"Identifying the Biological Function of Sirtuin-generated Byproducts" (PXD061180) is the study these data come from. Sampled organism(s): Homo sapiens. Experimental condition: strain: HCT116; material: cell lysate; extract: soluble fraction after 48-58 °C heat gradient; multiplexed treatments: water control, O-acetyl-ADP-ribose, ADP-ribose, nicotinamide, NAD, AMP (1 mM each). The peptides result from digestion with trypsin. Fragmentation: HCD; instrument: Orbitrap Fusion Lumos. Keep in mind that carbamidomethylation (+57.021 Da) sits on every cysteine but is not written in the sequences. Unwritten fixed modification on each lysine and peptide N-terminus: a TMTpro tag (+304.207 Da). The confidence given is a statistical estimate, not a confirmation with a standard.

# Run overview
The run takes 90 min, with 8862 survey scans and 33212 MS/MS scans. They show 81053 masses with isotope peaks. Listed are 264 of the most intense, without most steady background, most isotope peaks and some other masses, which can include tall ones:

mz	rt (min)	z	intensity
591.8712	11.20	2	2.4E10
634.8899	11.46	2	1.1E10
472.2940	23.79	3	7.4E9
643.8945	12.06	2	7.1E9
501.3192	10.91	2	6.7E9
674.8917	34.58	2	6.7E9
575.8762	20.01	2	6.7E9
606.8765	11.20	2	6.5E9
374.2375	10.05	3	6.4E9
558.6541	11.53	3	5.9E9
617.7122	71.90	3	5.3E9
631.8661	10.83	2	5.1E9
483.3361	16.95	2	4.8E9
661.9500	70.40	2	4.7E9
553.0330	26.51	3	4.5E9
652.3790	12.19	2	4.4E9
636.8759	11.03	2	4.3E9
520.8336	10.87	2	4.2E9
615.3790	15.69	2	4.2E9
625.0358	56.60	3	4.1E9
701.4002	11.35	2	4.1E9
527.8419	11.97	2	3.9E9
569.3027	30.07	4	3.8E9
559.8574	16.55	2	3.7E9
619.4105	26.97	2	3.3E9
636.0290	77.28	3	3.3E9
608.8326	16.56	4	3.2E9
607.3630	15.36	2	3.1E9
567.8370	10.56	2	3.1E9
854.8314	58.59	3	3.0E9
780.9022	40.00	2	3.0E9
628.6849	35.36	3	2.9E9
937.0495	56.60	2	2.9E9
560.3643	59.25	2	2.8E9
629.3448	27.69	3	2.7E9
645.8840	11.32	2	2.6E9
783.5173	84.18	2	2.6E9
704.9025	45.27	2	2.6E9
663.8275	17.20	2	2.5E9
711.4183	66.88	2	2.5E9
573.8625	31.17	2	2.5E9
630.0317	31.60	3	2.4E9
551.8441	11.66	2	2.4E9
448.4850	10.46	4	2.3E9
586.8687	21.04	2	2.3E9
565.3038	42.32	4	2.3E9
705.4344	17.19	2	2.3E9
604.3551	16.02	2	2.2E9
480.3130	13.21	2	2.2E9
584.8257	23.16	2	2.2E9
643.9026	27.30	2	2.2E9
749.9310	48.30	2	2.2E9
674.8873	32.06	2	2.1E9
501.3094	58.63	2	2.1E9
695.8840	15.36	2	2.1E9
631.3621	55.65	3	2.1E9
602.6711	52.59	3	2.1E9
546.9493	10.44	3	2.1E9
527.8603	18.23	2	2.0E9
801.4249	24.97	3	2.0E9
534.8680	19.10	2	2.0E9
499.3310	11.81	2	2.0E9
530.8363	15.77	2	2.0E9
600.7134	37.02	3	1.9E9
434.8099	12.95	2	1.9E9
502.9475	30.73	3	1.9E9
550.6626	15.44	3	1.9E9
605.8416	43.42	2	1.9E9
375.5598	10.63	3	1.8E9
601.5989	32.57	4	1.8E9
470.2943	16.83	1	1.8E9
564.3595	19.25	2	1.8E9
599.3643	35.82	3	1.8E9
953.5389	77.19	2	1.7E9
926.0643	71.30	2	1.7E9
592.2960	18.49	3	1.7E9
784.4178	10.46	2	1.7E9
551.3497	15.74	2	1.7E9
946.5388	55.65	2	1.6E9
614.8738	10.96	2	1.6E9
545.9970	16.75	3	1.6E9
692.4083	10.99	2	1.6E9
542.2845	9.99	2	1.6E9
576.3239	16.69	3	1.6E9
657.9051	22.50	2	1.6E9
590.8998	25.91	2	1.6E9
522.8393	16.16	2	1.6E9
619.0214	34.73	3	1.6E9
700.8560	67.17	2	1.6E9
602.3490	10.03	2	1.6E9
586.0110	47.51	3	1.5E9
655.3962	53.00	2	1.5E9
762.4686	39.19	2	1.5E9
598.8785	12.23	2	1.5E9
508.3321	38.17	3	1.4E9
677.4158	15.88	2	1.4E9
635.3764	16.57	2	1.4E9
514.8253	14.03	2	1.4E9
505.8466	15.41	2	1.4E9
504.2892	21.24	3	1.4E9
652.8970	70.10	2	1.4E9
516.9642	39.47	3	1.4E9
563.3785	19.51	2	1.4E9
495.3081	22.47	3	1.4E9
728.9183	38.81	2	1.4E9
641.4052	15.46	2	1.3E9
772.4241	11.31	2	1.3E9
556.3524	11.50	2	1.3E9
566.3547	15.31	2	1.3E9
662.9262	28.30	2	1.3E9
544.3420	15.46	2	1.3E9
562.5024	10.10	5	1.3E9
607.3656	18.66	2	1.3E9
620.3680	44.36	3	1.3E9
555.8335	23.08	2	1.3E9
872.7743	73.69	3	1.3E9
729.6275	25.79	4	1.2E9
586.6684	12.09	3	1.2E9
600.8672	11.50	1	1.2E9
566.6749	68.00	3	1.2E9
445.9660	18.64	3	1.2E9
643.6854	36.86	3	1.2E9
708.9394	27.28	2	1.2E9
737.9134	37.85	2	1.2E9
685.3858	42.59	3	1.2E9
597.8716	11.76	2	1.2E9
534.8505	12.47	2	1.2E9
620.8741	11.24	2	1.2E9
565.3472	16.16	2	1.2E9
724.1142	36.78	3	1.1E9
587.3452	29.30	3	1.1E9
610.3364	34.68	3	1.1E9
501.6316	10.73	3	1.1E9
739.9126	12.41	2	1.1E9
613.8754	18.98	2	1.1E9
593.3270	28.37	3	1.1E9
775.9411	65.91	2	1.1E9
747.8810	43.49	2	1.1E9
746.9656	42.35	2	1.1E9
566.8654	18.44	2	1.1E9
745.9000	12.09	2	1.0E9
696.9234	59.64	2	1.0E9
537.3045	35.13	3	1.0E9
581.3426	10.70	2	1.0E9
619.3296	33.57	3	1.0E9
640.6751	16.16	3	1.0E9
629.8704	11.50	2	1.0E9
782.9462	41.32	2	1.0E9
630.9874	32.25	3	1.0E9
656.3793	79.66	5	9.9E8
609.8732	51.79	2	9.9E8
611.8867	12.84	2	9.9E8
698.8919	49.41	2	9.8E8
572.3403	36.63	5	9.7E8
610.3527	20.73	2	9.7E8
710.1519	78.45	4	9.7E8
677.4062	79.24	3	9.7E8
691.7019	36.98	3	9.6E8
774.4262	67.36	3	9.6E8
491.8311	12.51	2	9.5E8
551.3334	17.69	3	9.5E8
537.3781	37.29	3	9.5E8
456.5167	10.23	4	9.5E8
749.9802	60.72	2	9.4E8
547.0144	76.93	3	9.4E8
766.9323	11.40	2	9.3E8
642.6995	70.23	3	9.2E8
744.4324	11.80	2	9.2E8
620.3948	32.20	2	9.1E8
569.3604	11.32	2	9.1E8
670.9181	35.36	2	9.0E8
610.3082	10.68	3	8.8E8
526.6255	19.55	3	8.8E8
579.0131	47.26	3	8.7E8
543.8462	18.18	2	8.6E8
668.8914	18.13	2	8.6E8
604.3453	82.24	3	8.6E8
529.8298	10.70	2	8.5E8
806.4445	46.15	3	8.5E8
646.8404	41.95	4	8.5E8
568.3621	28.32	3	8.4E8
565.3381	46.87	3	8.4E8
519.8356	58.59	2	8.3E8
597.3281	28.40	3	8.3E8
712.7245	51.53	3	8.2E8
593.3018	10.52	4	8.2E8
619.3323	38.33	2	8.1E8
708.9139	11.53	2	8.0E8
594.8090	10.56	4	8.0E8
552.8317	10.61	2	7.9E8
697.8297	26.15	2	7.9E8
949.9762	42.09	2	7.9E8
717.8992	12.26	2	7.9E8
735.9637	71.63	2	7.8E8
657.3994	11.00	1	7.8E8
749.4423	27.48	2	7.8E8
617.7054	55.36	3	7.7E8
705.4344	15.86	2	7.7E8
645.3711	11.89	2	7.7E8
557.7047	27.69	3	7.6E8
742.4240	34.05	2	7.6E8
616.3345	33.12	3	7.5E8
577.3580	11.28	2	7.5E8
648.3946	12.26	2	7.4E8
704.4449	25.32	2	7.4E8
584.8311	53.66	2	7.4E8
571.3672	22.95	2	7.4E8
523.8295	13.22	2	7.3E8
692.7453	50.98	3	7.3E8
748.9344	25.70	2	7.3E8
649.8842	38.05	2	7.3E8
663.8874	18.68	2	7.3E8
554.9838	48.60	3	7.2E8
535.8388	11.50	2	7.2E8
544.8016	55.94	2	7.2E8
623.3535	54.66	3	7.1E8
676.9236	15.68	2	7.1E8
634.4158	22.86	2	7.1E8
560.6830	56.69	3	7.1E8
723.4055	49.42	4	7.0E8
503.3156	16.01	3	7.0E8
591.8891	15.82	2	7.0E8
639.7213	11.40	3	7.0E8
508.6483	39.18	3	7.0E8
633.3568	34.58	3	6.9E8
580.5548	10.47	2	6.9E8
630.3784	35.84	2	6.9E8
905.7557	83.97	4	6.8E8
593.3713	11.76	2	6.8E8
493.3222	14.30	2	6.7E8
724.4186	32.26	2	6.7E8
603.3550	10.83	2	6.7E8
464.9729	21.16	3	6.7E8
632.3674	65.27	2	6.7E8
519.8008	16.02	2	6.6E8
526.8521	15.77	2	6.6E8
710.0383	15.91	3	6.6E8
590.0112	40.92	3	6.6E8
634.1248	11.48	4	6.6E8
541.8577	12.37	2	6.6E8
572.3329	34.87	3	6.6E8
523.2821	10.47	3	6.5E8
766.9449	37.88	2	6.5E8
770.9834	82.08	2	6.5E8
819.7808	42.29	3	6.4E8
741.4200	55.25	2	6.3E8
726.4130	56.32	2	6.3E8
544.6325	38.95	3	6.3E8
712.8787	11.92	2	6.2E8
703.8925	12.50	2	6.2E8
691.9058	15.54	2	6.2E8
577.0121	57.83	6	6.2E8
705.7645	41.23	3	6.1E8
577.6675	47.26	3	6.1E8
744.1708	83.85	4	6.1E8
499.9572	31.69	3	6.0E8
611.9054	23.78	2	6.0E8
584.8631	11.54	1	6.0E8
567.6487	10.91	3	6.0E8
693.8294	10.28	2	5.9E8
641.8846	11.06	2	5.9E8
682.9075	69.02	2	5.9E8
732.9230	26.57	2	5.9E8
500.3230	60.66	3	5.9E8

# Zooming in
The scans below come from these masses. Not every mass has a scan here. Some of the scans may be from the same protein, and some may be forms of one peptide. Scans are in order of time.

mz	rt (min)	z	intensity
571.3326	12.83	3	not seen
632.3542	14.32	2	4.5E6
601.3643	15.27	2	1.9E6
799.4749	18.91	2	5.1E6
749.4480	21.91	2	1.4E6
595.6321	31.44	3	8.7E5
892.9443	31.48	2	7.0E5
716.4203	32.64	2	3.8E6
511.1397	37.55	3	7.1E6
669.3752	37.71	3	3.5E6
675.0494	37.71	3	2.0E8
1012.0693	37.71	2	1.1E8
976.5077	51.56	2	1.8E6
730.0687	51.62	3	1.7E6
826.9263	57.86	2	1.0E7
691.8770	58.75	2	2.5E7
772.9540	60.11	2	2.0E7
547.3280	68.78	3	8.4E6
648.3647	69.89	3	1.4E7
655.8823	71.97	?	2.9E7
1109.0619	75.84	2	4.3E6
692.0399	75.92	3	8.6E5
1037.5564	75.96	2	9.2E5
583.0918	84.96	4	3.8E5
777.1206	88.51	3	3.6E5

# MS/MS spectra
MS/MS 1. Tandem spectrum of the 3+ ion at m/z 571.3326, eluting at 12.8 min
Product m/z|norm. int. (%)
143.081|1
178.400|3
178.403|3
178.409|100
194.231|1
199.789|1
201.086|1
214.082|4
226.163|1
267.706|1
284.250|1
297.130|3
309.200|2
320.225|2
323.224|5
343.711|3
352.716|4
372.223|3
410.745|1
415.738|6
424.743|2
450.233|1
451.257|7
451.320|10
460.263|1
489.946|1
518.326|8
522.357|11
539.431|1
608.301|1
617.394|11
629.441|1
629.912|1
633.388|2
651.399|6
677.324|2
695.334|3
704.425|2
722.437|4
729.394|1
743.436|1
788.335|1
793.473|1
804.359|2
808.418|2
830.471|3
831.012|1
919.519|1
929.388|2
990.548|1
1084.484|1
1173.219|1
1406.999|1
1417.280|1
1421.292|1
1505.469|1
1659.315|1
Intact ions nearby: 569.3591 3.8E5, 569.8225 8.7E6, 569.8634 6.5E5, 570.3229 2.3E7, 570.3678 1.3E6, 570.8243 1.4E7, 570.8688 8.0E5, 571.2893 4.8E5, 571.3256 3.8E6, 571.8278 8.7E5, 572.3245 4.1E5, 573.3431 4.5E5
Matched peaks:
y1++	226.163
y4-H2O++	352.716
y1+	451.320
b3+	518.326
y2+	522.357
b4+	617.394
y3-H2O+	633.388
y3+	651.399
b5+	704.425
y4+	722.437
b6-H2O+	743.436
y5+	793.473
b7-H2O+	830.471
b8+	919.519
b9+	990.548
Assignment: AAAVSGSAAAEAK - 0.99
Protein: Attractin (ATRN, O75882)

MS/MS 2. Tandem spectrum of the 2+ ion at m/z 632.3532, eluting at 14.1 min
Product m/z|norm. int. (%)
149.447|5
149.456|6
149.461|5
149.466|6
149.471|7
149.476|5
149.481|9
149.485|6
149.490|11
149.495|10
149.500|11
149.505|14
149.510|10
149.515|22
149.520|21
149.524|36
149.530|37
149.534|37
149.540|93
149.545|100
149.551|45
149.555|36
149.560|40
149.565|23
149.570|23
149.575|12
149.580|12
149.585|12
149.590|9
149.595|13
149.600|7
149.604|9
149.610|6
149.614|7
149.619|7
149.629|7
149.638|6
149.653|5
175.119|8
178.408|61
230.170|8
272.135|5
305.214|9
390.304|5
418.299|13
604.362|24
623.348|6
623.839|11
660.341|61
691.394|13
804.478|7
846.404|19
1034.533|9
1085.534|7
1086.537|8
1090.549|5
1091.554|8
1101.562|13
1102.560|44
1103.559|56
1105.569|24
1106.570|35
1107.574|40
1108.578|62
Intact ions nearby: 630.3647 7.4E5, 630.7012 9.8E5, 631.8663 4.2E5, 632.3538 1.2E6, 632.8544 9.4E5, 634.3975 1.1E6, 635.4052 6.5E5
Matched peaks:
y1+	175.119
y2-NH3+	272.135
intact tag	305.214
a1+	390.304
b1+	418.299
b3+	604.362
prec-H2O++	623.348
prec-NH3++	623.839
y6+	660.341
b4+	691.394
b5+	804.478
y8+	846.404
Assignment: IADSIGNNR - 0.90
Protein: Protein NEDD1 (NEDD1, Q8NHV4)

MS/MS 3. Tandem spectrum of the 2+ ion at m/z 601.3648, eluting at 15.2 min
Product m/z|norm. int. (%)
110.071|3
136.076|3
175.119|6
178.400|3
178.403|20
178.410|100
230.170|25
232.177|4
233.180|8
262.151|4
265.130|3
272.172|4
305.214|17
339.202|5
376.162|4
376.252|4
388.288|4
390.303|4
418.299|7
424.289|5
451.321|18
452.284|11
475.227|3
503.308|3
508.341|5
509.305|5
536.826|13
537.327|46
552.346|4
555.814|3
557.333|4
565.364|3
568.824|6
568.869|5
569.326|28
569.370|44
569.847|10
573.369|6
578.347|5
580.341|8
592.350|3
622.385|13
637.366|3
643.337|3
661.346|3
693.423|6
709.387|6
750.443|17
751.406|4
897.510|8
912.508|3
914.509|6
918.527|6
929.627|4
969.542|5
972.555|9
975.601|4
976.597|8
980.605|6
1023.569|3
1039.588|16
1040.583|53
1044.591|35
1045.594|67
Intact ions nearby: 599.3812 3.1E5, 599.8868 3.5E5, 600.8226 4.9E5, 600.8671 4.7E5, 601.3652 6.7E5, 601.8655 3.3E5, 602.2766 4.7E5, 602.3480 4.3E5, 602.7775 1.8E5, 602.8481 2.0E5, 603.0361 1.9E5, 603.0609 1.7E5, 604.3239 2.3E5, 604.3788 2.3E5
Matched peaks:
intact tag	305.214
a1+	424.289
y1+	451.321
b1+	452.284
y2+	508.341
b2+	509.305
a3+	552.346
y3+	565.364
b3+	580.341
y4+	622.385
b4+	637.366
y5+	693.423
y6+	750.443
b6+	751.406
Assignment: FGAGGGK - 0.90
Protein: Charged multivesicular body protein 4b (CHMP4B, Q9H444)

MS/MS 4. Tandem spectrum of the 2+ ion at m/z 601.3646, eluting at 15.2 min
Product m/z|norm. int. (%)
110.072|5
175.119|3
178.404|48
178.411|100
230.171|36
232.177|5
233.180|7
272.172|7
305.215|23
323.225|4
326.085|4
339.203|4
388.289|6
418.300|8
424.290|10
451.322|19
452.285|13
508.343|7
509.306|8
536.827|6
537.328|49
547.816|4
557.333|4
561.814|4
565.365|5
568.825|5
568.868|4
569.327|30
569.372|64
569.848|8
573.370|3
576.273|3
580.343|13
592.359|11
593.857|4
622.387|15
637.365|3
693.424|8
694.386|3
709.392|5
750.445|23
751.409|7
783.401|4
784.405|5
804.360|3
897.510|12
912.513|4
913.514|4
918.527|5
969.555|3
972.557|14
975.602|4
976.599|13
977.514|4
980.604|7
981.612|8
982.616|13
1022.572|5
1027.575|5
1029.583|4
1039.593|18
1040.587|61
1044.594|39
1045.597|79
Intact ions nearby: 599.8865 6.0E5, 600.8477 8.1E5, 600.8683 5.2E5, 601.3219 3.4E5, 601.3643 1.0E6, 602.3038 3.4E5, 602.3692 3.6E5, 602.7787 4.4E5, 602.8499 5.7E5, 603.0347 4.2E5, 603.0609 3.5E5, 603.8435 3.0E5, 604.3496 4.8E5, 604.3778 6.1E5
The same precursor as scan 3 and at about the same time. Recurring here: scan 3's b4+, b6+, y1+, y2+, y3+, y4+, y5+ and y6+.
Matched peaks:
intact tag	305.215
a1+	424.290
y1+	451.322
b1+	452.285
y2+	508.343
b2+	509.306
y3+	565.365
b3+	580.343
prec-H2O++	592.359
y4+	622.387
b4+	637.365
y5+	693.424
b5+	694.386
y6+	750.445
b6+	751.409
Assignment: FGAGGGK - 0.99
Protein: Charged multivesicular body protein 4b (CHMP4B, Q9H444)

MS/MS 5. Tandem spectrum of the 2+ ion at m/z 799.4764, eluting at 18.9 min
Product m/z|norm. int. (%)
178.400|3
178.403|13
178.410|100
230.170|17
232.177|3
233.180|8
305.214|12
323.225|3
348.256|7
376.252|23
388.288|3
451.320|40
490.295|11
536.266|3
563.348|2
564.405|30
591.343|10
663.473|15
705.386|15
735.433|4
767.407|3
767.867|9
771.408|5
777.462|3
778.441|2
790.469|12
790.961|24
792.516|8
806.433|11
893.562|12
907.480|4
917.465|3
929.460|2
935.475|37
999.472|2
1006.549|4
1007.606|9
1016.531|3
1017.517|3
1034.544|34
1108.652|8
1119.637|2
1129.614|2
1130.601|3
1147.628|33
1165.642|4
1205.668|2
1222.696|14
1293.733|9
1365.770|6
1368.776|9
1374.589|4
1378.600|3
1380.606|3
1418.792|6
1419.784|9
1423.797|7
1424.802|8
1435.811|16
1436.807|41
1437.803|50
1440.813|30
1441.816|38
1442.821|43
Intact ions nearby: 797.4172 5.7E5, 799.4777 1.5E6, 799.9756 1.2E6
Matched peaks:
intact tag	305.214
a1+	348.256
b1+	376.252
y1+	451.320
b2+	490.295
a3+	563.348
y2+	564.405
b3+	591.343
y3+	663.473
b4+	705.386
a5+	778.441
prec-H2O++	790.469
prec-NH3++	790.961
y4+	792.516
b5+	806.433
y5+	893.562
a6+	907.480
b6-H2O+	917.465
b6+	935.475
a7+	1006.549
y6+	1007.606
b7-H2O+	1016.531
b7-NH3+	1017.517
b7+	1034.544
y7+	1108.652
a8+	1119.637
b8-H2O+	1129.614
b8-NH3+	1130.601
b8+	1147.628
y8-NH3+	1205.668
y8+	1222.696
Assignment: ANTNTEVLK - 0.99
Protein: Charged multivesicular body protein 4b (CHMP4B, Q9H444) (or a close relative)

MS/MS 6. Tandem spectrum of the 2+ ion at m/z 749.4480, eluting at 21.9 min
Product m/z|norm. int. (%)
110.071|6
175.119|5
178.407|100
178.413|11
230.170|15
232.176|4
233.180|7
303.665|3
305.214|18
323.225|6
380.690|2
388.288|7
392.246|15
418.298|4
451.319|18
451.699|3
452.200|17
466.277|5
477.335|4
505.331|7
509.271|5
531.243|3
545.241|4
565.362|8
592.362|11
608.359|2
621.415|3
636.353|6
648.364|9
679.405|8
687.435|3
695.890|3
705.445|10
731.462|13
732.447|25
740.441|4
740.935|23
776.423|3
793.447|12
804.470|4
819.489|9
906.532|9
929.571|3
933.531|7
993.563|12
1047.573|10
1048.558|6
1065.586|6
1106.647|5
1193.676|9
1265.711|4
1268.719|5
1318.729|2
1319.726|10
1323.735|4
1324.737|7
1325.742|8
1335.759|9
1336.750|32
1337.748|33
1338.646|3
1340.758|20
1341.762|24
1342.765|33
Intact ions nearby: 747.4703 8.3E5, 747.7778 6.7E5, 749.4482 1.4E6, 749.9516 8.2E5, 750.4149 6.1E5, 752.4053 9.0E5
Matched peaks:
intact tag	305.214
b1+	392.246
y1+	451.319
a2+	477.335
b2+	505.331
y2+	565.362
b3+	592.362
y3+	679.405
b4-H2O+	687.435
b4+	705.445
prec-H2O++	740.441
prec-NH3++	740.935
y4-NH3+	776.423
y4+	793.447
b5+	819.489
y5+	906.532
b6+	933.531
y6+	993.563
b7+	1047.573
y7+	1106.647
Assignment: SLSLNNNK - 0.99
Protein: Leucine-rich repeat-containing protein 57 (LRRC57, Q8N9N7)

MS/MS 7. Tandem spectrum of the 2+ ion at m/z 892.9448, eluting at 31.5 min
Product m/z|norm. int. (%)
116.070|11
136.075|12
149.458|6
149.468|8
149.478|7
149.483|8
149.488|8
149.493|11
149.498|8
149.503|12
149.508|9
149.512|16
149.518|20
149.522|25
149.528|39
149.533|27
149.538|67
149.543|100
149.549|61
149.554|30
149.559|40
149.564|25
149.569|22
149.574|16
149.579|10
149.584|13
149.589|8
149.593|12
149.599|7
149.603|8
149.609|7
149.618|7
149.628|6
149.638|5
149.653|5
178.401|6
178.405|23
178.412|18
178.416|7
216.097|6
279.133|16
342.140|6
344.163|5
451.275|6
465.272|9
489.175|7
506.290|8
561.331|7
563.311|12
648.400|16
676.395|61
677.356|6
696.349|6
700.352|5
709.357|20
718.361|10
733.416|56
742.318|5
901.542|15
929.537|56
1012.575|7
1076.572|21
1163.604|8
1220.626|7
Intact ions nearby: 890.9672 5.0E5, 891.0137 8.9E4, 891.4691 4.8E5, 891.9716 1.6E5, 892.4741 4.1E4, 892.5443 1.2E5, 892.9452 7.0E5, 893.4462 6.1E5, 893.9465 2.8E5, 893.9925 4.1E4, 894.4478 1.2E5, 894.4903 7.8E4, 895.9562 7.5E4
Matched peaks:
y1+	116.070
imm(Y)	136.075
y2+	279.133
internal PVM(ox)	344.163
b2+	506.290
b3+	563.311
a4+	648.400
b4+	676.395
b5+	733.416
a7+	901.542
b7+	929.537
b8-CH4SO+	1012.575
b8+	1076.572
b9+	1163.604
b10+	1220.626
Assignment: SNGLGPVM(ox)SGNTAYP - 0.99
Protein: Bifunctional phosphoribosylaminoimidazole carboxylase/phosphoribosylaminoimidazole succinocarboxamide synthetase (PAICS, P22234)

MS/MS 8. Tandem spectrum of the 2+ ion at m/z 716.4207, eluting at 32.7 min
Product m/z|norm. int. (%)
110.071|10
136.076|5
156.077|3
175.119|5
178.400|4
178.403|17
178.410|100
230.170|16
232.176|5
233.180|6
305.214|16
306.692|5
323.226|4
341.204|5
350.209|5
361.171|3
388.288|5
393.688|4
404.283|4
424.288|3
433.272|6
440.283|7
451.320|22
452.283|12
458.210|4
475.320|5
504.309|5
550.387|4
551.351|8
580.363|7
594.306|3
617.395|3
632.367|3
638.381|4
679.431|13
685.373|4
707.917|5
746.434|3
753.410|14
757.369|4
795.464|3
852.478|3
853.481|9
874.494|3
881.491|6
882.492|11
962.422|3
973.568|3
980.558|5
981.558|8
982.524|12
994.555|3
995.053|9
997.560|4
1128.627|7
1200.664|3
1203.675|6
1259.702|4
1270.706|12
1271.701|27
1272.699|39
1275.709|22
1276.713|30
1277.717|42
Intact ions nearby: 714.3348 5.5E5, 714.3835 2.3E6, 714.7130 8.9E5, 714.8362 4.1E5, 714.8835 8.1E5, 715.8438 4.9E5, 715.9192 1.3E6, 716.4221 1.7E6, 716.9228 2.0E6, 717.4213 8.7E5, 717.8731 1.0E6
Matched peaks:
intact tag	305.214
a1+	424.288
y1+	451.320
b1+	452.283
b2+	551.351
y2+	580.363
b3+	638.381
y3+	679.431
b4+	753.410
b5+	852.478
y5+	881.491
y6+	980.558
Assignment: FVSDVEK - 0.99
Protein: Transcriptional repressor NF-X1 (NFX1, Q12986)

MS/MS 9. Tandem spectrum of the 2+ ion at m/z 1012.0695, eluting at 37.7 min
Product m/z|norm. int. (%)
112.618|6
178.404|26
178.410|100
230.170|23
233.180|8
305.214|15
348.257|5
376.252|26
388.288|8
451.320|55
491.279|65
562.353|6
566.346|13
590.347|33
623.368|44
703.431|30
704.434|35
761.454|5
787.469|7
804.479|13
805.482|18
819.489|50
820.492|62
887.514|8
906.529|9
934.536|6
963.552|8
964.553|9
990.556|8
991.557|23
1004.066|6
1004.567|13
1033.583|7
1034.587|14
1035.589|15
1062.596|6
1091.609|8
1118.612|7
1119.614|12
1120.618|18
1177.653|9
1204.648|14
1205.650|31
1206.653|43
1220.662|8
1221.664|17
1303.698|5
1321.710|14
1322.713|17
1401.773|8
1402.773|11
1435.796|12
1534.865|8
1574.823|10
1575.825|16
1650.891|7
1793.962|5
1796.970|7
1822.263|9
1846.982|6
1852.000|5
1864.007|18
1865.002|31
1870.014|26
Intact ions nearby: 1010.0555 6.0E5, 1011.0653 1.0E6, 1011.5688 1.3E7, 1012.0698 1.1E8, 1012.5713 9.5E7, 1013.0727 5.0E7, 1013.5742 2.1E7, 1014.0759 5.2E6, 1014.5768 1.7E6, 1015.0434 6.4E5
Matched peaks:
intact tag	305.214
a1+	348.257
b1+	376.252
y1+	451.320
b2+	491.279
a3+	562.353
y2+	566.346
b3+	590.347
y3+	623.368
b4+	703.431
b5+	804.479
y5+	819.489
b6-H2O+	887.514
y7+	990.556
b8+	1033.583
y9+	1118.612
b10+	1204.648
Assignment: ADVLTTGAGNPVGDK - 0.99
Protein: Catalase (CAT, P04040)

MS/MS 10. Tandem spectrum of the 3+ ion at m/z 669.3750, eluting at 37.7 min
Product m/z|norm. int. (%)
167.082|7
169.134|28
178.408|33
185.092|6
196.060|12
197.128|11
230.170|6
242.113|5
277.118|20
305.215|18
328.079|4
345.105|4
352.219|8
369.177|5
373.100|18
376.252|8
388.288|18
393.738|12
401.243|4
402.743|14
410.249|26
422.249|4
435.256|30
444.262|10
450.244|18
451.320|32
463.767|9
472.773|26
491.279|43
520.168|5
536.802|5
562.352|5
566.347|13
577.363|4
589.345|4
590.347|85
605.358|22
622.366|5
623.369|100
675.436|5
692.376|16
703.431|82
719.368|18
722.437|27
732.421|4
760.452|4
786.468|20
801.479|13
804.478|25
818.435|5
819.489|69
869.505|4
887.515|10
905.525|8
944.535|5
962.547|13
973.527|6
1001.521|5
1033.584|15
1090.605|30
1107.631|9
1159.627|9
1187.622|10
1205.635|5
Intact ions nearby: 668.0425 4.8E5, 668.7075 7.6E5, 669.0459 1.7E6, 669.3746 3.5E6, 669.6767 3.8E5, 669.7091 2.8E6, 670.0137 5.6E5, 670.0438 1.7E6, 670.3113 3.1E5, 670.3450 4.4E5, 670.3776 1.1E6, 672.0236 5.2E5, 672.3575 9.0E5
Compared with scan 9, this peptide measures about 17.02 Da lighter. Recurring here: that scan's b3+, b4+, b5+, b8+, y1+, y2+, y3+ and y5+. Moved by the same mass: scan 9's b10+ to 1187.622, y7+ to 973.527.
Matched peaks:
internal PV-CO	169.134
internal PV	197.128
intact tag	305.215
internal PVGD	369.177
b1+	376.252
y5-H2O++	401.243
y5++	410.249
y6-NH3++	450.244
y1+	451.320
b2+	491.279
a3+	562.352
y2+	566.347
b3+	590.347
y3-H2O+	605.358
y3+	623.369
a4+	675.436
b4+	703.431
y4+	722.437
b5-H2O+	786.468
y5-H2O+	801.479
b5+	804.478
y5+	819.489
b6-H2O+	887.515
b6+	905.525
b7-H2O+	944.535
b7+	962.547
y7+	973.527
b8+	1033.584
b9+	1090.605
a10+	1159.627
b10+	1187.622
Assignment: ADVLTTGAGN(-nh3)PVGDK - 0.90
Protein: Catalase (CAT, P04040)

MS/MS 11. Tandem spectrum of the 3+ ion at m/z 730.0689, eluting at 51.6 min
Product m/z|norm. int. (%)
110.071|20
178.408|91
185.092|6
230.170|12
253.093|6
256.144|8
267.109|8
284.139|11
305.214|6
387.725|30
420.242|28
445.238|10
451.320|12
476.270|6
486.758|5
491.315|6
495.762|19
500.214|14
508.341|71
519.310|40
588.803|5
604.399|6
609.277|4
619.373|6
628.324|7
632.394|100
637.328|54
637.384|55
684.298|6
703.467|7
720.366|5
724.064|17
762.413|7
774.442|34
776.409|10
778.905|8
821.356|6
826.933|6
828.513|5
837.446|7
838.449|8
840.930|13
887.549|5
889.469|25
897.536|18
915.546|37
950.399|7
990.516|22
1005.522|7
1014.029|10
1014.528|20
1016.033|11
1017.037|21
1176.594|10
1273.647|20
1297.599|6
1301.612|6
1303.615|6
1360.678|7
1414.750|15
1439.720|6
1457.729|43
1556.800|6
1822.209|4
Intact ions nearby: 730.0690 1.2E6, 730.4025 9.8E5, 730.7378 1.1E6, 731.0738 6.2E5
Matched peaks:
imm(H)	110.071
internal PS	185.092
internal DH	253.093
internal PW-CO	256.144
internal HE	267.109
internal PW	284.139
intact tag	305.214
y4++	387.725
b1+	420.242
y5++	445.238
y1+	451.320
y6-H2O++	486.758
a2+	491.315
y6++	495.762
internal PWTD	500.214
y2+	508.341
b2+	519.310
y7++	588.803
a3+	604.399
y3-H2O+	619.373
y8-H2O++	628.324
b3+	632.394
y8++	637.328
y3+	637.384
internal PSPWTD	684.298
y10-H2O++	720.366
prec-H2O+++	724.064
y4+	774.442
b11++	776.409
y11++	778.905
y12-NH3++	826.933
b5+	828.513
b12++	840.930
a6+	887.549
y5+	889.469
b6-H2O+	897.536
b6+	915.546
y6+	990.516
y7+	1176.594
y8+	1273.647
y9+	1360.678
b10+	1414.750
y10-H2O+	1439.720
y10+	1457.729
y11+	1556.800
Assignment: DVIVPSPWTDHEGK - 0.99
Protein: Protein aurora borealis (BORA, Q6PGQ7)

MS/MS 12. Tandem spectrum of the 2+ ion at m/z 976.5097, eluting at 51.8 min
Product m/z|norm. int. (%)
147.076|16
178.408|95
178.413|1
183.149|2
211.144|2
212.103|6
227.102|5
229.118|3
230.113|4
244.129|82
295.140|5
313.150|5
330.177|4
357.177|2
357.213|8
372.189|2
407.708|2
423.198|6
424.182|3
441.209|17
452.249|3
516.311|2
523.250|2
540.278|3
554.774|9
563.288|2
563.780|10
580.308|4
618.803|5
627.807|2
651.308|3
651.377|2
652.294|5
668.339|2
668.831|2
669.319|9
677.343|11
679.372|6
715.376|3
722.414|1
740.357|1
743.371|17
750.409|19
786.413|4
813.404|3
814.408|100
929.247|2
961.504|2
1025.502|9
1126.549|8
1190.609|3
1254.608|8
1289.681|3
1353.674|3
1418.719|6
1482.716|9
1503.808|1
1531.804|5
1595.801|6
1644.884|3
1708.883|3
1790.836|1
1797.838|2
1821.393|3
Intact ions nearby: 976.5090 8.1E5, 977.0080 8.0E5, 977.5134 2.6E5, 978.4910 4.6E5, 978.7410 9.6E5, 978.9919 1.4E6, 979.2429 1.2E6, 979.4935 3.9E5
Matched peaks:
y1+	147.076
internal LP-CO	183.149
internal LP	211.144
internal PN	212.103
y2-NH3+	227.102
internal VE	229.118
internal TQ	230.113
y2+	244.129
internal PNT-H2O	295.140
internal PNT	313.150
internal QVE	357.177
y3+	357.213
internal PNTQ	441.209
b1+	452.249
b2-CH4SO+	516.311
internal PNTQV	540.278
b2+	580.308
internal PNTQVE	669.319
b3-CH4SO+	679.372
a3+	715.376
b3+	743.371
b4-CH4SO+	750.409
a4+	786.413
b4+	814.408
b6-CH4SO+	961.504
b6+	1025.502
b7+	1126.549
b8-CH4SO+	1190.609
b8+	1254.608
b9-CH4SO+	1289.681
b9+	1353.674
b10-CH4SO+	1418.719
b10+	1482.716
b11-CH4SO+	1531.804
b11+	1595.801
b12-CH4SO+	1644.884
b12+	1708.883
Assignment: M(ox)QYAPNTQVEILPQ - 0.99
Protein: Macrophage-capping protein (CAPG, P40121)

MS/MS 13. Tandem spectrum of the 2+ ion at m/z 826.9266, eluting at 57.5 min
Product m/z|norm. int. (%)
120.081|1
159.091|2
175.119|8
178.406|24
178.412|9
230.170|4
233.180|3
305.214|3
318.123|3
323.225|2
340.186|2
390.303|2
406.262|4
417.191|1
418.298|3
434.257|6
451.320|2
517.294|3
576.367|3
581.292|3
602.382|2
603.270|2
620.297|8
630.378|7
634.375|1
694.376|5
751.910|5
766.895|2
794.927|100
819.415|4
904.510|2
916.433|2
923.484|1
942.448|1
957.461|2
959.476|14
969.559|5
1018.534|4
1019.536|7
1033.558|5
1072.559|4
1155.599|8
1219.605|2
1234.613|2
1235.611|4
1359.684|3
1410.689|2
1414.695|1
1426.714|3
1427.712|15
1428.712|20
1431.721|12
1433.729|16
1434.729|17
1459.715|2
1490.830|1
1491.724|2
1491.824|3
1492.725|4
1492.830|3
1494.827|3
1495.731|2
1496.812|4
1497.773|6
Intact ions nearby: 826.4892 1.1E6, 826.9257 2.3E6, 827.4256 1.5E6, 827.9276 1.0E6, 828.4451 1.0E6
Matched peaks:
imm(W)	159.091
y1+	175.119
intact tag	305.214
y2-NH3+	318.123
a1+	406.262
y3-NH3+	417.191
b1+	434.257
b2-CH4SO+	517.294
b2+	581.292
y4-NH3+	603.270
y4+	620.297
b3-CH4SO+	630.378
b3+	694.376
prec-CH4SO++	794.927
b5+	904.510
y7-NH3+	942.448
y7+	959.476
b6-CH4SO+	969.559
b6+	1033.558
y8+	1072.559
y9-CH4SO+	1155.599
y9+	1219.605
Assignment: EM(ox)IPIEWVCR - 0.99
Protein: Bifunctional phosphoribosylaminoimidazole carboxylase/phosphoribosylaminoimidazole succinocarboxamide synthetase (PAICS, P22234)

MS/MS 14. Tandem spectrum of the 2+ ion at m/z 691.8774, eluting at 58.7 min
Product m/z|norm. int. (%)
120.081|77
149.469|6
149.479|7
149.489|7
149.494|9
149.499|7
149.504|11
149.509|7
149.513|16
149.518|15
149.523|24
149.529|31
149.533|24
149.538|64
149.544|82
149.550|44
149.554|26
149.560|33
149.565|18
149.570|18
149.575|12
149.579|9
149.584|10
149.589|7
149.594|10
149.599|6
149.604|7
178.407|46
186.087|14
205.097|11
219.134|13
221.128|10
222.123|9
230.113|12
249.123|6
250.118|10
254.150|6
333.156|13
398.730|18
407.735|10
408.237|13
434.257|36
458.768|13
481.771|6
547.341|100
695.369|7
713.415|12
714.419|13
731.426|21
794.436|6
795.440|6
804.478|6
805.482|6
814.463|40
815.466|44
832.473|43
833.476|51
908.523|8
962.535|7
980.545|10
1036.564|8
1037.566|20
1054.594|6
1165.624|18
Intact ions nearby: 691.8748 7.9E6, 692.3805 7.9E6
Matched peaks:
imm(F)	120.081
y2+	219.134
internal FGQ	333.156
b1+	434.257
b2+	547.341
b4-H2O+	713.415
b4+	731.426
a5+	804.478
b5-H2O+	814.463
b5+	832.473
b7+	1036.564
Assignment: ELPSTFGQLS - 0.99
Protein: Leucine-rich repeat-containing protein 57 (LRRC57, Q8N9N7)

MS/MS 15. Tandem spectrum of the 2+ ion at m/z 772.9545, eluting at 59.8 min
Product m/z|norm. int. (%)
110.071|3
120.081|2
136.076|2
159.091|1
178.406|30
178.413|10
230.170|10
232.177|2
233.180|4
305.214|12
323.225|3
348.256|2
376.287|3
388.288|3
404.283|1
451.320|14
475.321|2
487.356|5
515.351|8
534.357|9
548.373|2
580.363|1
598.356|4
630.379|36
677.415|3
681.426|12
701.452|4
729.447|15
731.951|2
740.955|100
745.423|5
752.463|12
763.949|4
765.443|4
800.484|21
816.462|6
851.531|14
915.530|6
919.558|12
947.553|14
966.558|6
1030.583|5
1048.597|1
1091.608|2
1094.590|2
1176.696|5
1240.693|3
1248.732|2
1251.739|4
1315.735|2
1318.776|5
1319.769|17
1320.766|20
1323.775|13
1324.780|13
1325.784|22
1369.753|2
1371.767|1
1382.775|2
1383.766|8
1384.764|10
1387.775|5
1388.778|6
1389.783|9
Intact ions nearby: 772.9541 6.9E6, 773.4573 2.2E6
Matched peaks:
imm(F)	120.081
intact tag	305.214
y1+	451.320
a2+	487.356
b2+	515.351
y2-CH4SO+	534.357
y2+	598.356
b3+	630.379
y3-CH4SO+	681.426
a4+	701.452
b4+	729.447
prec-CH4SO++	740.955
y3+	745.423
y4-CH4SO+	752.463
prec-H2O++	763.949
b5+	800.484
y4+	816.462
y5-CH4SO+	851.531
y5+	915.530
a6+	919.558
b6+	947.553
y6-CH4SO+	966.558
b7-CH4SO+	1030.583
b7+	1094.590
Assignment: PLDVAFM(ox)K - 0.99
Protein: Septin-2 (SEPTIN2, Q15019)

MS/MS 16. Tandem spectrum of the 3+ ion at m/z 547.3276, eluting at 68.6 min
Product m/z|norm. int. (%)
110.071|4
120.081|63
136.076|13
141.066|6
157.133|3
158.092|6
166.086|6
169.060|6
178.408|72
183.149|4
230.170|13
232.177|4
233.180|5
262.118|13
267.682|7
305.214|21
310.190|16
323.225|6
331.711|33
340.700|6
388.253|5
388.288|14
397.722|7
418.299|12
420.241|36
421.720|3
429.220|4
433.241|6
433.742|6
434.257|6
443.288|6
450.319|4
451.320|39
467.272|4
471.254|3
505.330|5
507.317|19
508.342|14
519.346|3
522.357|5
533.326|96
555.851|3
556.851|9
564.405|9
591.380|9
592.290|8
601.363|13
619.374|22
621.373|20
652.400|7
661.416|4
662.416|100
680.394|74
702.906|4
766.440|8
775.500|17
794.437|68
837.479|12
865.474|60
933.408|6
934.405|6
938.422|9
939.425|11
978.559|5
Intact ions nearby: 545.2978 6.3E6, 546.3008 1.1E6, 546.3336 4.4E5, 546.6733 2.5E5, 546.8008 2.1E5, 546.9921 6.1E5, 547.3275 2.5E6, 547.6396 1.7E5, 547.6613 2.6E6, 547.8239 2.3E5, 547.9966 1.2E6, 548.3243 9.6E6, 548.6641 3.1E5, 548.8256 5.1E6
Matched peaks:
imm(F)	120.081
internal T(-h2o)G	141.066
internal FN	262.118
intact tag	305.214
y4++	331.711
y5++	388.253
b1+	420.241
y1+	451.320
a2+	505.330
y2+	508.342
b2+	533.326
y3+	591.380
a3+	652.400
y4+	662.416
b3+	680.394
a4+	766.440
y5+	775.500
b4+	794.437
a5+	837.479
b5+	865.474
b6+	978.559
Assignment: DLFNAIAT(-h2o)GK - 0.90
Protein: Catalase (CAT, P04040)

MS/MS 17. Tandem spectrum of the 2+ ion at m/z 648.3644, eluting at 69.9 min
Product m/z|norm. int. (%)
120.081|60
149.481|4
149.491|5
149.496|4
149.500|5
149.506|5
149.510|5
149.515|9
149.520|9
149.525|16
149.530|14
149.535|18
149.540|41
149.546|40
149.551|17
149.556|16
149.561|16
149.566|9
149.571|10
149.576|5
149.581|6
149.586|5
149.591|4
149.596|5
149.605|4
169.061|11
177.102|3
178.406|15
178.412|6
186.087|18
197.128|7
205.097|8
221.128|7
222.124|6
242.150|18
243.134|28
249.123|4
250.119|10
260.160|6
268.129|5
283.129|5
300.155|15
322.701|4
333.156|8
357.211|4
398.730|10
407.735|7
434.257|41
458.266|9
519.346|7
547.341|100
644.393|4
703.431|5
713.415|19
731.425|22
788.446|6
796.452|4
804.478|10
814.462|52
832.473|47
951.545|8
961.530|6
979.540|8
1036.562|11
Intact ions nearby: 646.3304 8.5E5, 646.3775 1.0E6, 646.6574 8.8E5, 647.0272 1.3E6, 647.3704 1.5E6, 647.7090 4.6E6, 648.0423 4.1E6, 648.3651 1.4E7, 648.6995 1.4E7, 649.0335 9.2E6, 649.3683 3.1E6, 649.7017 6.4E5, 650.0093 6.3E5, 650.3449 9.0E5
Relative to scan 14, this peptide measures about 87.03 Da lighter. The peaks in common include scan 14's b1+, b2+, b4+, b5+ and b7+.
Matched peaks:
imm(F)	120.081
internal FG-CO	177.102
internal GQ	186.087
internal FG	205.097
internal TF-CO	221.128
y2-H2O+	242.150
y2-NH3+	243.134
internal TF	249.123
y2+	260.160
y3-NH3+	300.155
internal FGQ	333.156
b1+	434.257
a2+	519.346
b2+	547.341
b3+	644.393
a4+	703.431
b4-H2O+	713.415
b4+	731.425
a5+	804.478
b5-H2O+	814.462
b5+	832.473
a6+	951.545
b6-H2O+	961.530
b6+	979.540
b7+	1036.562
Assignment: ELPSTFGQL - 0.99
Protein: Leucine-rich repeat-containing protein 57 (LRRC57, Q8N9N7)

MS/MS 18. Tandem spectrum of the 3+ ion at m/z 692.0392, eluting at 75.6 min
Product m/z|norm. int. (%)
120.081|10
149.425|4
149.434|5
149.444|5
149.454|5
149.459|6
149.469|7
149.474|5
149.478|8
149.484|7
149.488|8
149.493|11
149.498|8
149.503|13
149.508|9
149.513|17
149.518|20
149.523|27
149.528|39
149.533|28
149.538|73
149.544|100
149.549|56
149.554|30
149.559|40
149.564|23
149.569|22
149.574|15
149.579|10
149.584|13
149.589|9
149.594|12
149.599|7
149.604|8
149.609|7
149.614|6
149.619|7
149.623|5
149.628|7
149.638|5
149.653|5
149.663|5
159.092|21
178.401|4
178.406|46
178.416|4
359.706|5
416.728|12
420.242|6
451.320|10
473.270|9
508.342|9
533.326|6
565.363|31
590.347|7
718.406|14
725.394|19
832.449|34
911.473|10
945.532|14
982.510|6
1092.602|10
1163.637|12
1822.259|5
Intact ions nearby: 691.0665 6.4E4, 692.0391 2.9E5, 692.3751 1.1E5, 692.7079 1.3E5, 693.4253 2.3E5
Matched peaks:
imm(F)	120.081
imm(W)	159.092
b1+	420.242
y1+	451.320
y2+	508.342
b2+	533.326
y3+	565.363
b3+	590.347
b4+	718.406
y4+	725.394
b5+	832.449
y5+	911.473
b6+	945.532
y6+	982.510
b7+	1092.602
b8+	1163.637
Assignment: DLGQNIFAWCGGK - 0.99
Protein: Macrophage-capping protein (CAPG, P40121)

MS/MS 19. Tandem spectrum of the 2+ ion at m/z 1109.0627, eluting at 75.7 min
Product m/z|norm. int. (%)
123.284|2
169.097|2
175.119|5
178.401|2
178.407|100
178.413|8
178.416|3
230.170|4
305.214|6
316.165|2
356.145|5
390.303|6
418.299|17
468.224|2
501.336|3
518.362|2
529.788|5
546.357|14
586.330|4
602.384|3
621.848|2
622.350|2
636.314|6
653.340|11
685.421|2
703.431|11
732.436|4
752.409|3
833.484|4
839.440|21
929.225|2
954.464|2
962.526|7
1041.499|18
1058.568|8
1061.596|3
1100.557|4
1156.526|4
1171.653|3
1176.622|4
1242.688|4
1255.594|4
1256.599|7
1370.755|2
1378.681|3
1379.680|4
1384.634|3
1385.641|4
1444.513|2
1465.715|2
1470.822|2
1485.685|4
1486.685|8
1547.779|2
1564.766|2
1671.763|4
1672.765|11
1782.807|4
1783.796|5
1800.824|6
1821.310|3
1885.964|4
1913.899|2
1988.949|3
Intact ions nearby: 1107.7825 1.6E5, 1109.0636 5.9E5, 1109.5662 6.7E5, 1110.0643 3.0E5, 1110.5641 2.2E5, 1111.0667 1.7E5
Matched peaks:
internal PA	169.097
y1+	175.119
intact tag	305.214
internal PAF	316.165
a1+	390.303
b1+	418.299
y3-NH3+	468.224
a2+	518.362
b2+	546.357
y5-NH3+	636.314
y5+	653.340
b3+	732.436
y6+	752.409
b4+	833.484
y7+	839.440
y8+	954.464
b5+	962.526
y9+	1041.499
b6+	1061.596
prec-NH3++	1100.557
y10+	1156.526
b7+	1176.622
y11+	1255.594
b9+	1378.681
b9+ M+1	1379.680
y12+	1384.634
y12+ M+1	1385.641
b10+	1465.715
y13+	1485.685
y14+	1671.763
y15-NH3+	1782.807
y15-NH3+ M+1	1783.796
Assignment: LQWTEVDSDSVPAFYR - 0.99
Protein: Cyclin-dependent kinase inhibitor 1C (CDKN1C, P49918)

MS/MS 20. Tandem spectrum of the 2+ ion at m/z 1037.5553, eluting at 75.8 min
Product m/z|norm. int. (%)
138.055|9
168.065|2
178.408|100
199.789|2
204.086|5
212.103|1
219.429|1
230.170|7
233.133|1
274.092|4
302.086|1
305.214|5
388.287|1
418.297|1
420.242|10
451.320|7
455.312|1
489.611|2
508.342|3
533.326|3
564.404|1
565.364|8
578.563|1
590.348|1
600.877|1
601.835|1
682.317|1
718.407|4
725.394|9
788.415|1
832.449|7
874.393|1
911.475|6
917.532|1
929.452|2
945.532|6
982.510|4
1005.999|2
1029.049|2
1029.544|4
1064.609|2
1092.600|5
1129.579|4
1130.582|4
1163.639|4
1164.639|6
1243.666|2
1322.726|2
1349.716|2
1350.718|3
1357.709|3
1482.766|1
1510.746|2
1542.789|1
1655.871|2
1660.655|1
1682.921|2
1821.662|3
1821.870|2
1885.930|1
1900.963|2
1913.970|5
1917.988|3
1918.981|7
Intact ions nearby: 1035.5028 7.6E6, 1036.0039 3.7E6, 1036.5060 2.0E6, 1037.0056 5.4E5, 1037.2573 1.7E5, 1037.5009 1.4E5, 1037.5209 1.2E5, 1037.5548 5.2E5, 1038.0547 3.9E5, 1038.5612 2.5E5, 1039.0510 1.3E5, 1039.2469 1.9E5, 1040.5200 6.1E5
Same neutral mass as scan 18, in a different charge state and at about the same time. Recurring here: that scan's b7+, b8+, y1+, y2+, y3+, y4+, y5+ and y6+.
Matched peaks:
intact tag	305.214
b1+	420.242
y1+	451.320
y2+	508.342
b2+	533.326
y3+	565.364
b3+	590.348
b4+	718.407
y4+	725.394
b5+	832.449
y5+	911.475
a6+	917.532
b6+	945.532
y6+	982.510
prec-NH3++	1029.049
prec-NH3++ M+1	1029.544
a7+	1064.609
b7+	1092.600
y7+	1129.579
y7+ M+1	1130.582
b8+	1163.639
b8+ M+1	1164.639
b9+	1349.716
b9+ M+1	1350.718
Assignment: DLGQNIFAWCGGK - 0.99
Protein: Macrophage-capping protein (CAPG, P40121)

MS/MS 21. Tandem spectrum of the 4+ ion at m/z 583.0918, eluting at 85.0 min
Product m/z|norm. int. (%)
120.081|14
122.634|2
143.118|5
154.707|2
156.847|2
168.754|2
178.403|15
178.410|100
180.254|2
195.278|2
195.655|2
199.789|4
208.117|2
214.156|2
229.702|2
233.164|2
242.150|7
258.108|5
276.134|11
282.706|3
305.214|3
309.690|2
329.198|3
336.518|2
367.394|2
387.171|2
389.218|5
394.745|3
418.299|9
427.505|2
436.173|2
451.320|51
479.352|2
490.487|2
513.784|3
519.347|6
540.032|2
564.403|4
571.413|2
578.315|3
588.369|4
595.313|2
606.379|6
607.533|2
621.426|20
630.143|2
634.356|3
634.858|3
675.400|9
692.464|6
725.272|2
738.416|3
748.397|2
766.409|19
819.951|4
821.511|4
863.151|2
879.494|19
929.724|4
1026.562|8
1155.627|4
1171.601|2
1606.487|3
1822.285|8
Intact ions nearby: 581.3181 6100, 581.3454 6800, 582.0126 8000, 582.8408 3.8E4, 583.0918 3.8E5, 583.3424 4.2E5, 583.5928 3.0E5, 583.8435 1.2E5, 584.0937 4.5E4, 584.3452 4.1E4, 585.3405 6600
Matched peaks:
imm(F)	120.081
internal AGI	242.150
internal EAG	258.108
y2++	282.706
intact tag	305.214
internal IFQ	389.218
b1+	418.299
y1+	451.320
b2+	519.347
y2+	564.403
y8++	588.369
b3+	606.379
y3+	621.426
y4+	692.464
a4+	738.416
b4-H2O+	748.397
b4+	766.409
y5+	821.511
b5+	879.494
b6+	1026.562
Assignment: ITSCIFQLLQEAGIK - 0.99
Protein: Bifunctional phosphoribosylaminoimidazole carboxylase/phosphoribosylaminoimidazole succinocarboxamide synthetase (PAICS, P22234)

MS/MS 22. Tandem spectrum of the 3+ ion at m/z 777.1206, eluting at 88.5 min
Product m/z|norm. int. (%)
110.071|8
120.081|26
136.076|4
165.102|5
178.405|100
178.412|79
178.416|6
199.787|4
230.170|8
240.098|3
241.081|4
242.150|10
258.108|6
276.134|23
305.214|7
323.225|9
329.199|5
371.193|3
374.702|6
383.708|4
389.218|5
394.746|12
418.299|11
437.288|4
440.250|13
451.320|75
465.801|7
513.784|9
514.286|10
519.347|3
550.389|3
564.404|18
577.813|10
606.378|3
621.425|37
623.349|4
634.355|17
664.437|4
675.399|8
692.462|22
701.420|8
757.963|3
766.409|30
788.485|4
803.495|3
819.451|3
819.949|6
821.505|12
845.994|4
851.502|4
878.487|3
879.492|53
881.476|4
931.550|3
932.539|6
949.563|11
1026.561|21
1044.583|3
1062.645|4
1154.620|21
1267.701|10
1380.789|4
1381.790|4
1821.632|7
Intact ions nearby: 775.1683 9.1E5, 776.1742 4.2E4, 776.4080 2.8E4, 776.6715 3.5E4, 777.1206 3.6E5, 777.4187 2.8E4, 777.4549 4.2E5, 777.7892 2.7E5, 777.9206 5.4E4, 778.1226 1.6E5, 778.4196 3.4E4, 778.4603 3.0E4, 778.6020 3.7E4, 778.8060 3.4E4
Same neutral mass as scan 21, at another charge, but 4 min later. Shared peaks include scan 21's b4+, b5+, b6+, y1+, y2+, y3+, y4+ and y5+.
Matched peaks:
imm(F)	120.081
internal QE-H2O	240.098
internal QL	242.150
internal QE	258.108
internal FQ	276.134
intact tag	305.214
internal LQE	371.193
internal IFQ	389.218
b1+	418.299
y1+	451.320
b2+	519.347
y2+	564.404
b3+	606.378
y3+	621.425
y4+	692.462
b4+	766.409
y5-H2O+	803.495
y5+	821.505
a5+	851.502
b5+	879.492
y6-H2O+	931.550
y6-NH3+	932.539
y6+	949.563
b6+	1026.561
y7+	1062.645
b7+	1154.620
b8+	1267.701
b9+	1380.789
b9+ M+1	1381.790
Assignment: ITSCIFQLLQEAGIK - 0.99
Protein: Bifunctional phosphoribosylaminoimidazole carboxylase/phosphoribosylaminoimidazole succinocarboxamide synthetase (PAICS, P22234)

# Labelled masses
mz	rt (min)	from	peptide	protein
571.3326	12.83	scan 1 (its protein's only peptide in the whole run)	AAAVSGSAAAEAK	ATRN (rests on one peptide)
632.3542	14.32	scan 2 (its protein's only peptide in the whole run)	IADSIGNNR	NEDD1 (rests on one peptide)
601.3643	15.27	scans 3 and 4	FGAGGGK	CHMP4B
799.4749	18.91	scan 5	ANTNTEVLK	CHMP4B (or a close relative)
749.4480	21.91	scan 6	SLSLNNNK	LRRC57
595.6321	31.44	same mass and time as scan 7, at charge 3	SNGLGPVM(ox)SGNTAYP	PAICS
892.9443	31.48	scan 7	SNGLGPVM(ox)SGNTAYP	PAICS
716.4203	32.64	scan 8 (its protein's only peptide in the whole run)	FVSDVEK	NFX1 (rests on one peptide)
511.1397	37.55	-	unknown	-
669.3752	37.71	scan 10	ADVLTTGAGN(-nh3)PVGDK	CAT
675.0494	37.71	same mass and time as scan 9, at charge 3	ADVLTTGAGNPVGDK	CAT
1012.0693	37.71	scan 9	ADVLTTGAGNPVGDK	CAT
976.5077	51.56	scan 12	M(ox)QYAPNTQVEILPQ	CAPG
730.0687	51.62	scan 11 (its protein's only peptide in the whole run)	DVIVPSPWTDHEGK	BORA (rests on one peptide)
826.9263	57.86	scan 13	EM(ox)IPIEWVCR	PAICS
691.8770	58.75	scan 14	ELPSTFGQLS	LRRC57
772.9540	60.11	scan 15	PLDVAFM(ox)K	SEPTIN2
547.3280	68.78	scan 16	DLFNAIAT(-h2o)GK	CAT
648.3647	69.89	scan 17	ELPSTFGQL	LRRC57
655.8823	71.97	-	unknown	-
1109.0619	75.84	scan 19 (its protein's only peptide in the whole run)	LQWTEVDSDSVPAFYR	CDKN1C (rests on one peptide)
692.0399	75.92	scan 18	DLGQNIFAWCGGK	CAPG
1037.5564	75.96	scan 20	DLGQNIFAWCGGK	CAPG
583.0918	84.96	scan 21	ITSCIFQLLQEAGIK	PAICS
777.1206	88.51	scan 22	ITSCIFQLLQEAGIK	PAICS

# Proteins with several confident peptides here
- Scans 3, 4 and 5: 2 peptides of Charged multivesicular body protein 4b (CHMP4B, Q9H444). These scans cover residues 8-14 and 99-107 of its 224 residues. 1 of the peptides could also come from a close relative.
- Scans 6, 14 and 17: 3 peptides of Leucine-rich repeat-containing protein 57 (LRRC57, Q8N9N7). These scans cover residues 66-73 and 99-108 of its 239 residues.
- Scans 7, 13, 21 and 22: 3 peptides of Bifunctional phosphoribosylaminoimidazole carboxylase/phosphoribosylaminoimidazole succinocarboxamide synthetase (PAICS, P22234). These scans cover residues 60-74, 92-101 and 332-346 of its 425 residues.
- Scans 9, 10 and 16: 2 peptides of Catalase (CAT, P04040). These scans cover residues 24-38 and 264-273 of its 527 residues.
- Scans 12, 18 and 20: 2 peptides of Macrophage-capping protein (CAPG, P40121). These scans cover residues 169-181 and 320-333 of its 348 residues.